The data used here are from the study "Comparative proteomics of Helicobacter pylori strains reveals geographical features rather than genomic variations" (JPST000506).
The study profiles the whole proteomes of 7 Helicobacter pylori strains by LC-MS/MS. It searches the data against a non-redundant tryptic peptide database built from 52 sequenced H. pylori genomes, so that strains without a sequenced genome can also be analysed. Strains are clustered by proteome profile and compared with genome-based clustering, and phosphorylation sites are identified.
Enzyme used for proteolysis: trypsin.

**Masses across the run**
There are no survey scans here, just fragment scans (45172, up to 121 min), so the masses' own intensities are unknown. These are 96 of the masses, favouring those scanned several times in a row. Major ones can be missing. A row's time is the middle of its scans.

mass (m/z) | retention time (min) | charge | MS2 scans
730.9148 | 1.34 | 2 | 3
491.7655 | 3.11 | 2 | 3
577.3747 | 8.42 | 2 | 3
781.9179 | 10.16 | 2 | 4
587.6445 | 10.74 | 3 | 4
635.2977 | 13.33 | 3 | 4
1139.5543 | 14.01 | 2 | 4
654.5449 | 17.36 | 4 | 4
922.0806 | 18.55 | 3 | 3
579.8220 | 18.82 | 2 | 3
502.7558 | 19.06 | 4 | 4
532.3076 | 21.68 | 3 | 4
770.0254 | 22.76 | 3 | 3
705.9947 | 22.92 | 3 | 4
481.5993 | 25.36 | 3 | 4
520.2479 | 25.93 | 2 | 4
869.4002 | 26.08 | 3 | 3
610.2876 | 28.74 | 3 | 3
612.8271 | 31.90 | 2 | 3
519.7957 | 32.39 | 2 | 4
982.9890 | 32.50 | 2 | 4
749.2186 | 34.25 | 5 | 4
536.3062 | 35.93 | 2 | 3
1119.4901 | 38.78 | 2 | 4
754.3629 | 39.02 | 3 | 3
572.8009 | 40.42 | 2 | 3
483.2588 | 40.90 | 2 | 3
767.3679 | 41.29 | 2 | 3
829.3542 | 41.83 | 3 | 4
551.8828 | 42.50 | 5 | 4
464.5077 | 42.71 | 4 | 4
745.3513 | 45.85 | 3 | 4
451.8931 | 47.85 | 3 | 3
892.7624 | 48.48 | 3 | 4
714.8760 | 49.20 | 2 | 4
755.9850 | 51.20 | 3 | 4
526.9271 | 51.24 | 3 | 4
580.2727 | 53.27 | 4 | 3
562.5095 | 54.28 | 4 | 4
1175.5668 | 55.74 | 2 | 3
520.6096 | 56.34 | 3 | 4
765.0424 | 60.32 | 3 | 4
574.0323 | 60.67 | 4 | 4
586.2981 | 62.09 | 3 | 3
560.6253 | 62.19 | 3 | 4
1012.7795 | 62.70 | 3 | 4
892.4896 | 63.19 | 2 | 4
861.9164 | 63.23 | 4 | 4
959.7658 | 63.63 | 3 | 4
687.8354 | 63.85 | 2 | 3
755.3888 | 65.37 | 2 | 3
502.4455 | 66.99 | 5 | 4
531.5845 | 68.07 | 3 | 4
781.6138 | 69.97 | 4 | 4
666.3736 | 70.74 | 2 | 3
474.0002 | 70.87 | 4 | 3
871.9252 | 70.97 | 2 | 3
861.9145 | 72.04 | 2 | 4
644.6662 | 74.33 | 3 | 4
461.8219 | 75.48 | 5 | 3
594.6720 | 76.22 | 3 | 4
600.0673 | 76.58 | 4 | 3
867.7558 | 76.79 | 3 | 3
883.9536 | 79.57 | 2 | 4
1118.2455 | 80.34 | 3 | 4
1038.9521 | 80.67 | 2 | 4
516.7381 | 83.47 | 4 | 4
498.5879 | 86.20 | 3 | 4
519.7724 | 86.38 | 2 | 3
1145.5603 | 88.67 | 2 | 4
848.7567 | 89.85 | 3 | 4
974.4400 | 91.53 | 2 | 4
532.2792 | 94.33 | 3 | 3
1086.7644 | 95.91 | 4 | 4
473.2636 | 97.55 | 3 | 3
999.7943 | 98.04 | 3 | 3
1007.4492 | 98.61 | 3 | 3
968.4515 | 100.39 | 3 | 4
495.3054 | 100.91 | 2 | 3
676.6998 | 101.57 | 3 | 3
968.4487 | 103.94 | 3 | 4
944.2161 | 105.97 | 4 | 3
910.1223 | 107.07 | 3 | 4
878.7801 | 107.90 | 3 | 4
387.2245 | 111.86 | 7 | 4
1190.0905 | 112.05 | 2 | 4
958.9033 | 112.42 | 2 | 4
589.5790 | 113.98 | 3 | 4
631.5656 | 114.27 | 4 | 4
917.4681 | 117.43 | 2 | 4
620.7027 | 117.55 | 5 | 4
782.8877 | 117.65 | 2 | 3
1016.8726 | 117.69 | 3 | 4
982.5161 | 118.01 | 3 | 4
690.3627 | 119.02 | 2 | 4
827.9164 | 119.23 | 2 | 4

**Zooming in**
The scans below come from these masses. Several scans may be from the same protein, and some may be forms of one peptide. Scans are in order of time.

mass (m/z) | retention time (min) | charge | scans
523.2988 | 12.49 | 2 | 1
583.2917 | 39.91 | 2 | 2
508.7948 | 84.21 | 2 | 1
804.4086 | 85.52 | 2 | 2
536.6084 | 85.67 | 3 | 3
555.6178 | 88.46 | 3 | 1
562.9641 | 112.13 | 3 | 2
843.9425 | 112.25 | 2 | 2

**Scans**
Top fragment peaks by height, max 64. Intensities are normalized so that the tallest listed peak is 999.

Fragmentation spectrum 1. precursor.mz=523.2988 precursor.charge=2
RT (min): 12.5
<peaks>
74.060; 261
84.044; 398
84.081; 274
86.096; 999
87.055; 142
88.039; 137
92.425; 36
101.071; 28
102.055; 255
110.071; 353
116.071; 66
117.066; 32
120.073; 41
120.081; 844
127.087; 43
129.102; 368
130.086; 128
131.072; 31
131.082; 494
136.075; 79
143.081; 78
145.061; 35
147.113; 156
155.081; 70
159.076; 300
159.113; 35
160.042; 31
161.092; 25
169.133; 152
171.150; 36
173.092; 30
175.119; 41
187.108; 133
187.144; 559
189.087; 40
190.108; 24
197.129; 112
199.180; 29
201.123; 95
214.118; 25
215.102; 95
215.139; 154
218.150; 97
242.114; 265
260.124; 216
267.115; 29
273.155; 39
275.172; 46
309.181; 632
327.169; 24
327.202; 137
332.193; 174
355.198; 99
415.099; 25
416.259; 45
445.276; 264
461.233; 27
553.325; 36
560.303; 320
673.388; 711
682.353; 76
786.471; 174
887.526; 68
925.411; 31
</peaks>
Rank 1: SATIIDLGGAK (prob. 99%)
Peaks accounted for:
- 147.113: y(1)
- 218.150: y(2)
- 275.172: y(3)
- 332.193: y(4)
- 445.276: y(5)
- 560.303: y(6)
- 673.388: y(7)
- 786.471: y(8)
- 887.526: y(9)
- 159.076: b(2)
- 260.124: b(3)
- 129.102: y(1)-H2O
- 130.086: y(1)-NH3
- 201.123: y(2)-NH3
- 242.114: b(3)-H2O
- 355.198: b(4)-H2O
- 131.082: a(2)
- 155.081: AT-H2O internal
- 173.092: AT internal
- 187.144: TI-CO internal
- 197.129: TI-H2O internal
- 215.139: TI internal
- 74.060: imm(T)
- 84.081: imm(K-NH3)
- 86.096: imm(L/I)
- 88.039: imm(D)

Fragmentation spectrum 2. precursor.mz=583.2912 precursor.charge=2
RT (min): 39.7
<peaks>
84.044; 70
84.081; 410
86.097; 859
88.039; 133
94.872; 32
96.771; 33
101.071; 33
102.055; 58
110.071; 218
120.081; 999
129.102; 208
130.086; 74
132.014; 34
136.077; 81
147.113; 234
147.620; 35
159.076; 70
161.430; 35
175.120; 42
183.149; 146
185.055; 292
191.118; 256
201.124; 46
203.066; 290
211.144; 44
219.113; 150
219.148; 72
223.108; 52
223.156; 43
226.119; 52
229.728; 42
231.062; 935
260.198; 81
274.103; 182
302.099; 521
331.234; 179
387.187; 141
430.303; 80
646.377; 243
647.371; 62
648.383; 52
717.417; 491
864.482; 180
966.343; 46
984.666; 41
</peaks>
Rank 1: DDAFASEVALK (prob. 99%)
Peaks accounted for:
- 147.113: y(1)
- 260.198: y(2)
- 331.234: y(3)
- 430.303: y(4)
- 646.377: y(6)
- 717.417: y(7)
- 864.482: y(8)
- 231.062: b(2)
- 302.099: b(3)
- 129.102: y(1)-H2O
- 130.086: y(1)-NH3
- 88.039: a(1)
- 203.066: a(2)
- 274.103: a(3)
- 159.076: AS internal
- 191.118: AF-CO internal
- 219.113: AF internal
- 387.187: ASEV internal
- 84.044: imm(E-H2O)
- 84.081: imm(K-NH3)
- 86.097: imm(L/I)
- 102.055: imm(E)
- 120.081: imm(F)

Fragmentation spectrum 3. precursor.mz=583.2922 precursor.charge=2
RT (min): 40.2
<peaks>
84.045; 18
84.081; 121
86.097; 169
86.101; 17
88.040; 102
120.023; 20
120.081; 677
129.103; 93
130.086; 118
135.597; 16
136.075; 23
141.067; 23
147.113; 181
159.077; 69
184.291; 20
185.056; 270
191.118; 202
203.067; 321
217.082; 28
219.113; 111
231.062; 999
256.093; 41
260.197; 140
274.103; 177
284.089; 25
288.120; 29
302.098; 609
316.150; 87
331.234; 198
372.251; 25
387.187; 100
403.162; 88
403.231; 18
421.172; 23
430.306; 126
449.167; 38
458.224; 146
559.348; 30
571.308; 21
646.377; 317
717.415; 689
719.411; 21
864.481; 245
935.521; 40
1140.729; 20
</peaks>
Same precursor as scan 2. The peaks in common include that scan's b(3), y(1), y(2), y(3), y(4), y(6), y(7) and y(8).
Rank 1: DDAFASEVALK (prob. 99%)
Peaks accounted for:
- 147.113: y(1)
- 260.197: y(2)
- 331.234: y(3)
- 430.306: y(4)
- 559.348: y(5)
- 646.377: y(6)
- 717.415: y(7)
- 864.481: y(8)
- 935.521: y(9)
- 231.062: b(2)
- 302.098: b(3)
- 449.167: b(4)
- 129.103: y(1)-H2O
- 130.086: y(1)-NH3
- 284.089: b(3)-H2O
- 88.040: a(1)
- 203.067: a(2)
- 274.103: a(3)
- 421.172: a(4)
- 141.067: AS-H2O internal
- 159.077: AS internal
- 191.118: AF-CO internal
- 217.082: SE internal
- 219.113: AF internal
- 288.120: ASE internal
- 316.150: SEV internal
- 387.187: ASEV internal
- 84.045: imm(E-H2O)
- 84.081: imm(K-NH3)
- 86.097: imm(L/I)
- 120.081: imm(F)

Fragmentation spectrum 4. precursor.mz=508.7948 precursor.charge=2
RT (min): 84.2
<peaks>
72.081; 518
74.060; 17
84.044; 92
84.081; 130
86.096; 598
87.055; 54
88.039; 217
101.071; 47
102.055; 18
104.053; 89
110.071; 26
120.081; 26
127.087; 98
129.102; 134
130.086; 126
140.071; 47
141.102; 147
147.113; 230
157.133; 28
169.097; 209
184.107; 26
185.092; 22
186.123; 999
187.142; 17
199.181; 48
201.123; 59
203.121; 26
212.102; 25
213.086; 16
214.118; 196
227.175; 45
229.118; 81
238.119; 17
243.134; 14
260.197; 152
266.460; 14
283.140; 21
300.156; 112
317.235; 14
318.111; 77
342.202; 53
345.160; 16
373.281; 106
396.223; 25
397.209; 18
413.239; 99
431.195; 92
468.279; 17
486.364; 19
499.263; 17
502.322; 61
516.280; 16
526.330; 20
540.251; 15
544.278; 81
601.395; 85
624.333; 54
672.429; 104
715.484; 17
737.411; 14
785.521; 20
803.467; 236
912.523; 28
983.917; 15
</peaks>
Rank 1: NVMGELLIK (prob. 99%)
Peaks accounted for:
- 147.113: y(1)
- 260.197: y(2)
- 373.281: y(3)
- 486.364: y(4)
- 672.429: y(6)
- 803.467: y(7)
- 214.118: b(2)
- 345.160: b(3)
- 129.102: y(1)-H2O
- 130.086: y(1)-NH3
- 87.055: a(1)
- 186.123: a(2)
- 199.181: LL-CO internal
- 227.175: LL internal
- 243.134: EL internal
- 300.156: GEL internal
- 318.111: MGE internal
- 413.239: GELL internal
- 431.195: MGEL internal
- 72.081: imm(V)
- 84.044: imm(E-H2O)
- 84.081: imm(K-NH3)
- 86.096: imm(L/I)
- 102.055: imm(E)
- 104.053: imm(M)

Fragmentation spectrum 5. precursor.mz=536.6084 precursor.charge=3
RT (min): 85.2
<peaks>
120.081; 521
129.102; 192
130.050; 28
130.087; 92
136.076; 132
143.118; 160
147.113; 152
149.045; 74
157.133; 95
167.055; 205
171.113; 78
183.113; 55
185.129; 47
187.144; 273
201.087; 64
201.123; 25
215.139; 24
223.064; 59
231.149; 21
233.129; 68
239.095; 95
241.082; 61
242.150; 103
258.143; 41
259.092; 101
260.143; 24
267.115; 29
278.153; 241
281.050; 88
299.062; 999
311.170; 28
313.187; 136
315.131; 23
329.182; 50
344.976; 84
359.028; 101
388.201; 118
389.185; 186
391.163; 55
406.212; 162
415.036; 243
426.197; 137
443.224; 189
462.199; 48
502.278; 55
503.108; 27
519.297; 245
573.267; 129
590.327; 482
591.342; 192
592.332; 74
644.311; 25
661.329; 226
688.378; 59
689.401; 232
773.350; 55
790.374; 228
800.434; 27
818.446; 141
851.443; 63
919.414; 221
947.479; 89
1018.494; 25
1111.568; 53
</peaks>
Rank 1: KAENFAEEVALQMK (prob. 99%)
Peaks accounted for:
- 147.113: y(1)
- 278.153: y(2)
- 406.212: y(3)
- 519.297: y(4)
- 590.327: y(5)
- 689.401: y(6)
- 818.446: y(7)
- 947.479: y(8)
- 329.182: b(3)
- 443.224: b(4)
- 661.329: b(6)
- 790.374: b(7)
- 919.414: b(8)
- 1018.494: b(9)
- 129.102: y(1)-H2O
- 130.087: y(1)-NH3
- 260.143: y(2)-H2O
- 388.201: y(3)-H2O
- 389.185: y(3)-NH3
- 800.434: y(7)-H2O
- 183.113: b(2)-NH3
- 311.170: b(3)-H2O
- 426.197: b(4)-NH3
- 573.267: b(5)-NH3
- 773.350: b(7)-NH3
- 143.118: VA-CO internal
- 157.133: AL-CO internal
- 171.113: VA internal
- 185.129: AL internal
- 201.087: AE internal
- 241.082: EE-H2O internal
- 242.150: LQ internal
- 259.092: EE internal
- 313.187: ALQ internal
- 315.131: AEN internal
- 391.163: ENF internal
- 462.199: AENF internal
- 120.081: imm(F)

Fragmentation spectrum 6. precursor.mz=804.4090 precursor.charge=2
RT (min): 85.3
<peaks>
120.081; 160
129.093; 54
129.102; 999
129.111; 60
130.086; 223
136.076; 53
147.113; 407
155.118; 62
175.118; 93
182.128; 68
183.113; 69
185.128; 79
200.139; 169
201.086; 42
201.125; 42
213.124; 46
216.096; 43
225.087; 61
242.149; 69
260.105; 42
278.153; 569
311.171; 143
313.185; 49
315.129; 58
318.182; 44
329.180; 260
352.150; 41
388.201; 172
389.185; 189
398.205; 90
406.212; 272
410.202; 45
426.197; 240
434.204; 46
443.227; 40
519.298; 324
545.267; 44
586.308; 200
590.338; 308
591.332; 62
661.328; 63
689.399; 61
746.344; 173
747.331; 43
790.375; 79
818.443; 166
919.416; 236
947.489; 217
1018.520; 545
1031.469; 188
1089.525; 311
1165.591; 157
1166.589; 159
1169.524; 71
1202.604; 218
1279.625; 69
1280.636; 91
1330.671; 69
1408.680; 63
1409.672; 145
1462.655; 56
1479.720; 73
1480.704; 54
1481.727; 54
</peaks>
The same neutral mass as scan 5, in a different charge state and at about the same time. Recurring here: scan 5's y(1), y(2), y(3), y(4), y(5), y(6), y(7) and y(8).
Rank 1: KAENFAEEVALQMK (prob. 99%)
Peaks accounted for:
- 147.113: y(1)
- 278.153: y(2)
- 406.212: y(3)
- 519.298: y(4)
- 590.338: y(5)
- 689.399: y(6)
- 818.443: y(7)
- 947.489: y(8)
- 1018.520: y(9)
- 1165.591: y(10)
- 1279.625: y(11)
- 1408.680: y(12)
- 1479.720: y(13)
- 200.139: b(2)
- 329.180: b(3)
- 443.227: b(4)
- 661.328: b(6)
- 790.375: b(7)
- 919.416: b(8)
- 1089.525: b(10)
- 545.267: b(10)++
- 1202.604: b(11)
- 1330.671: b(12)
- 129.102: y(1)-H2O
- 130.086: y(1)-NH3
- 388.201: y(3)-H2O
- 389.185: y(3)-NH3
- 182.128: b(2)-H2O
- 183.113: b(2)-NH3
- 311.171: b(3)-H2O
- 426.197: b(4)-NH3
- 185.128: AL internal
- 201.086: AE internal
- 242.149: LQ internal
- 260.105: QM internal
- 313.185: ALQ internal
- 315.129: AEN internal
- 120.081: imm(F)
- 1166.589: y(10) iso1
- 1280.636: y(11) iso1

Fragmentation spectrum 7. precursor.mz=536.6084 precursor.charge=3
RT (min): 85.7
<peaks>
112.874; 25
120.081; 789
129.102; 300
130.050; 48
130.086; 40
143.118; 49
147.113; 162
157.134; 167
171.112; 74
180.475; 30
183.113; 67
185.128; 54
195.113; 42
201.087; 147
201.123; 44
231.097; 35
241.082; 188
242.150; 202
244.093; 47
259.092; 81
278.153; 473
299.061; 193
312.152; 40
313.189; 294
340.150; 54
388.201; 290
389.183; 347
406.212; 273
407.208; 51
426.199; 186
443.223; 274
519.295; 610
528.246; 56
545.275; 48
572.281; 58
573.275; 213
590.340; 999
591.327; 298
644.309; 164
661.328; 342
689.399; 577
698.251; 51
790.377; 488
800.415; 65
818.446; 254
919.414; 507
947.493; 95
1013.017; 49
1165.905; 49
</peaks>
The same precursor as scan 5. Shared peaks include scan 5's y(1), y(2), y(3), y(4), y(5), y(6), y(7) and y(8).
Rank 1: KAENFAEEVALQMK (prob. 99%)
Peaks accounted for:
- 147.113: y(1)
- 278.153: y(2)
- 406.212: y(3)
- 519.295: y(4)
- 590.340: y(5)
- 689.399: y(6)
- 818.446: y(7)
- 947.493: y(8)
- 443.223: b(4)
- 661.328: b(6)
- 790.377: b(7)
- 919.414: b(8)
- 129.102: y(1)-H2O
- 130.086: y(1)-NH3
- 388.201: y(3)-H2O
- 389.183: y(3)-NH3
- 183.113: b(2)-NH3
- 312.152: b(3)-NH3
- 426.199: b(4)-NH3
- 572.281: b(5)-H2O
- 573.275: b(5)-NH3
- 644.309: b(6)-NH3
- 143.118: VA-CO internal
- 157.134: AL-CO internal
- 171.112: VA internal
- 185.128: AL internal
- 201.087: AE internal
- 231.097: EE-CO internal
- 241.082: EE-H2O internal
- 242.150: LQ internal
- 244.093: EN internal
- 259.092: EE internal
- 313.189: ALQ internal
- 120.081: imm(F)

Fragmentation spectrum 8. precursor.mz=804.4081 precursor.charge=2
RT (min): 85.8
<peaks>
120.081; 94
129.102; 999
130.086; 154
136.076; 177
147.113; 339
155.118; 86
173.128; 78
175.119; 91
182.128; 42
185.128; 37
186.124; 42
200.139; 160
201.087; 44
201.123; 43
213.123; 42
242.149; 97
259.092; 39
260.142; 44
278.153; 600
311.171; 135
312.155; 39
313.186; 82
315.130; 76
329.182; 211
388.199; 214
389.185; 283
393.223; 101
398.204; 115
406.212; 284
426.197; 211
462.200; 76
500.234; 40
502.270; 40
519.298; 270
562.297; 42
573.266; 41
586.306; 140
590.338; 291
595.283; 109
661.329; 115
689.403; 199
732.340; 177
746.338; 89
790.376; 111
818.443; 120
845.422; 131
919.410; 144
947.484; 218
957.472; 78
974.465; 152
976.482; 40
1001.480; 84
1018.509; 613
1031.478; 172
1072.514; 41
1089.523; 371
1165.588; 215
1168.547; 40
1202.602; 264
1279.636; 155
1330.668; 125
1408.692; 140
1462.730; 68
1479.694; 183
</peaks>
The same neutral mass as scan 5, at another charge. The peaks in common include scan 5's y(1), y(2), y(3), y(4), y(5), y(6), y(7) and y(8).
Rank 1: KAENFAEEVALQMK (prob. 99%)
Peaks accounted for:
- 147.113: y(1)
- 278.153: y(2)
- 406.212: y(3)
- 519.298: y(4)
- 590.338: y(5)
- 689.403: y(6)
- 818.443: y(7)
- 947.484: y(8)
- 1018.509: y(9)
- 1165.588: y(10)
- 1279.636: y(11)
- 1408.692: y(12)
- 1479.694: y(13)
- 200.139: b(2)
- 329.182: b(3)
- 661.329: b(6)
- 790.376: b(7)
- 919.410: b(8)
- 1089.523: b(10)
- 1202.602: b(11)
- 1330.668: b(12)
- 129.102: y(1)-H2O
- 130.086: y(1)-NH3
- 260.142: y(2)-H2O
- 388.199: y(3)-H2O
- 389.185: y(3)-NH3
- 502.270: y(4)-NH3
- 1001.480: y(9)-NH3
- 182.128: b(2)-H2O
- 311.171: b(3)-H2O
- 312.155: b(3)-NH3
- 426.197: b(4)-NH3
- 573.266: b(5)-NH3
- 185.128: AL internal
- 201.087: AE internal
- 242.149: LQ internal
- 259.092: EE internal
- 313.186: ALQ internal
- 315.130: AEN internal
- 462.200: AENF internal
- 120.081: imm(F)

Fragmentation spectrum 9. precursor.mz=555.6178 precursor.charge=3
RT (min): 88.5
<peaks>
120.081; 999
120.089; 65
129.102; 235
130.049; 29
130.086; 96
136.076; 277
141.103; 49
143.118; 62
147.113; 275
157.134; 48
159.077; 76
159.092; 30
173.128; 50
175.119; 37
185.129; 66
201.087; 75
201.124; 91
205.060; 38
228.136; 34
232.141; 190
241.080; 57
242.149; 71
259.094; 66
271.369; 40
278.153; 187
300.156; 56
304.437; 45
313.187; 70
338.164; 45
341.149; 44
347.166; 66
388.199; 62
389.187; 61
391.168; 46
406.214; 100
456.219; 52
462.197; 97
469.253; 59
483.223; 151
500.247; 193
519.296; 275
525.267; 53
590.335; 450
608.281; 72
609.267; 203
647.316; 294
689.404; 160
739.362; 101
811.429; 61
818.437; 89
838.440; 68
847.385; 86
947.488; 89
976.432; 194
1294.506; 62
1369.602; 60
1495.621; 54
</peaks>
Relative to scan 6, the neutral mass is about 57.03 Da heavier. Shared peaks include that scan's y(1), y(2), y(3), y(4), y(5), y(6), y(7) and y(8). Shifted by that mass: scan 6's b(4) to 500.247, b(7) to 847.385, b(8) to 976.432.
Rank 1: [Carbamidomethyl]-KAENFAEEVALQMK (prob. 50%); else KAE[Carbamidomethyl]NFAEEVALQMK (prob. 20%); else anything else (prob. 30%)
These differ only in where the modification sits.
Peaks accounted for, assuming the first:
- 147.113: y(1)
- 278.153: y(2)
- 406.214: y(3)
- 519.296: y(4)
- 590.335: y(5)
- 689.404: y(6)
- 818.437: y(7)
- 947.488: y(8)
- 500.247: b(4)
- 647.316: b(5)
- 847.385: b(7)
- 976.432: b(8)
- 129.102: y(1)-H2O
- 130.086: y(1)-NH3
- 388.199: y(3)-H2O
- 389.187: y(3)-NH3
- 120.081: b(2)-H2O++
- 483.223: b(4)-NH3
- 157.134: AL-CO internal
- 185.129: AL internal
- 201.087: AE internal
- 241.080: EE-H2O internal
- 242.149: LQ internal
- 259.094: EE internal
- 300.156: EVA internal
- 313.187: ALQ internal
- 462.197: AENF internal

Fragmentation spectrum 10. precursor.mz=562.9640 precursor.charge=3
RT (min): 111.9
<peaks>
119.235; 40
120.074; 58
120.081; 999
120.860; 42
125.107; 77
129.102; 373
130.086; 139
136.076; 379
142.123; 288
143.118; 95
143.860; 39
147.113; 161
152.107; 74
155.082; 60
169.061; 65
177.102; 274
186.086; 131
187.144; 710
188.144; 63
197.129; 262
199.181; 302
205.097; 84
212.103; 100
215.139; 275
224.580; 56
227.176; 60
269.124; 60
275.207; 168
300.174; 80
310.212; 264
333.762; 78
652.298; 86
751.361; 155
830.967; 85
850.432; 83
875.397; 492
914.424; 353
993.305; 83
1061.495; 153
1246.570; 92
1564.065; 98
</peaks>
Rank 1: LTLLGQFYVM[Oxidation]DDKK (prob. 99%)
Peaks accounted for:
- 147.113: y(1)
- 275.207: y(2)
- 652.298: y(5)
- 751.361: y(6)
- 914.424: y(7)
- 1061.495: y(8)
- 1246.570: y(10)
- 215.139: b(2)
- 129.102: y(1)-H2O
- 130.086: y(1)-NH3
- 850.432: y(7)-CH4SO
- 197.129: b(2)-H2O
- 310.212: b(3)-H2O
- 187.144: a(2)
- 186.086: GQ internal
- 199.181: LL-CO internal
- 227.176: LL internal
- 120.081: imm(F)
- 136.076: imm(Y)

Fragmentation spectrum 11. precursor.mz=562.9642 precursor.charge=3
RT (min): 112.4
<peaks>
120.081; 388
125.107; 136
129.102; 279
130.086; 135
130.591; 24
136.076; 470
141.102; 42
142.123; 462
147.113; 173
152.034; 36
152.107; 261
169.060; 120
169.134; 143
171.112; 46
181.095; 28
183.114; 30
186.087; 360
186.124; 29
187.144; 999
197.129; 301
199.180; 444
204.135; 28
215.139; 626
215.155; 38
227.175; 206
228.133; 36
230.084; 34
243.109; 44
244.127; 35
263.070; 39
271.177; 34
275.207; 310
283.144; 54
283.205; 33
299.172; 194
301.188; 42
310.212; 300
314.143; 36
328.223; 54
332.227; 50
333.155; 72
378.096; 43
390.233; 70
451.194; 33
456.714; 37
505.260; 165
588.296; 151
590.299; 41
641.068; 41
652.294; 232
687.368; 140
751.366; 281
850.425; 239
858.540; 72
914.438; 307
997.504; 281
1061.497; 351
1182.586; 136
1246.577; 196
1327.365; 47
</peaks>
The same precursor as scan 10. Shared peaks include that scan's b(2), y(1), y(2), y(5), y(6), y(7), y(8) and y(10).
Rank 1: LTLLGQFYVM[Oxidation]DDKK (prob. 99%)
Peaks accounted for:
- 147.113: y(1)
- 275.207: y(2)
- 390.233: y(3)
- 505.260: y(4)
- 652.294: y(5)
- 751.366: y(6)
- 914.438: y(7)
- 1061.497: y(8)
- 1246.577: y(10)
- 215.139: b(2)
- 328.223: b(3)
- 129.102: y(1)-H2O
- 130.086: y(1)-NH3
- 244.127: y(4)-H2O++
- 588.296: y(5)-CH4SO
- 687.368: y(6)-CH4SO
- 850.425: y(7)-CH4SO
- 197.129: b(2)-H2O
- 310.212: b(3)-H2O
- 187.144: a(2)
- 171.112: LG internal
- 186.087: GQ internal
- 199.180: LL-CO internal
- 227.175: LL internal
- 263.070: M[Oxidation]D internal
- 299.172: LGQ internal
- 333.155: GQF internal
- 378.096: M[Oxidation]DD internal
- 120.081: imm(F)
- 136.076: imm(Y)

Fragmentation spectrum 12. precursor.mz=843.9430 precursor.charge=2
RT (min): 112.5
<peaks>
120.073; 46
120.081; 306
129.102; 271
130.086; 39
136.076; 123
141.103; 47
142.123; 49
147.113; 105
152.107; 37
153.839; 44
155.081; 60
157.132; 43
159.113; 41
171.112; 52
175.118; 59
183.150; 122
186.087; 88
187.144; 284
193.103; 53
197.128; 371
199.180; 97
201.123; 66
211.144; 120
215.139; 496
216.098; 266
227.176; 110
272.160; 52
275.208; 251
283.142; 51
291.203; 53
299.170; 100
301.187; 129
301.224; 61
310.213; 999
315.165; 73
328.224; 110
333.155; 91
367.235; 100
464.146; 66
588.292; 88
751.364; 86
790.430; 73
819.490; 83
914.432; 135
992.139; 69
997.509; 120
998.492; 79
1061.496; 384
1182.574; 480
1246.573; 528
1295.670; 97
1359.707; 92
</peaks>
The same neutral mass as scan 11, in a different charge state and at about the same time. Recurring here: scan 11's b(2), b(3), y(1), y(2), y(6), y(7), y(8) and y(10).
Rank 1: LTLLGQFYVM[Oxidation]DDKK (prob. 99%)
Peaks accounted for:
- 147.113: y(1)
- 275.208: y(2)
- 751.364: y(6)
- 914.432: y(7)
- 1061.496: y(8)
- 1246.573: y(10)
- 215.139: b(2)
- 328.224: b(3)
- 129.102: y(1)-H2O
- 130.086: y(1)-NH3
- 1182.574: y(10)-CH4SO
- 1295.670: y(11)-CH4SO
- 197.128: b(2)-H2O
- 310.213: b(3)-H2O
- 187.144: a(2)
- 171.112: LG internal
- 186.087: GQ internal
- 199.180: LL-CO internal
- 227.176: LL internal
- 299.170: LGQ internal
- 333.155: GQF internal
- 120.081: imm(F)
- 136.076: imm(Y)

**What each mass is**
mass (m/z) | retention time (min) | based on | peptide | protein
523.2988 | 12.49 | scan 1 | SATIIDLGGAK | prephenate dehydrogenase (A0A6F8E872)
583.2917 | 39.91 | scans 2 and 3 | DDAFASEVALK | Uncharacterized protein (A0A496H341)
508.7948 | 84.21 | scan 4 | NVMGELLIK | Uncharacterized protein (A0A496H341)
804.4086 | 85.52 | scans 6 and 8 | KAENFAEEVALQMK | tsf
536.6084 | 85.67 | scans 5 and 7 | KAENFAEEVALQMK | tsf
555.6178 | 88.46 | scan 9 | [Carbamidomethyl]-KAENFAEEVALQMK (uncertain) | tsf, if the peptide is right
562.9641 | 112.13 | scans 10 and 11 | LTLLGQFYVM[Oxidation]DDKK | tsf
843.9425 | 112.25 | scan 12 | LTLLGQFYVM[Oxidation]DDKK | tsf

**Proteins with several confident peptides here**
- Scans 2, 3 and 4: 2 peptides of Uncharacterized protein (DD751_05510, A0A496H341). These scans cover residues 136-155 of its 362 residues.
- Scans 5, 6, 7, 8, 10, 11 and 12: 2 peptides of Elongation factor Ts (tsf, P55975). These scans cover residues 295-308 and 342-355 of its 355 residues. Scan 9 may belong here too.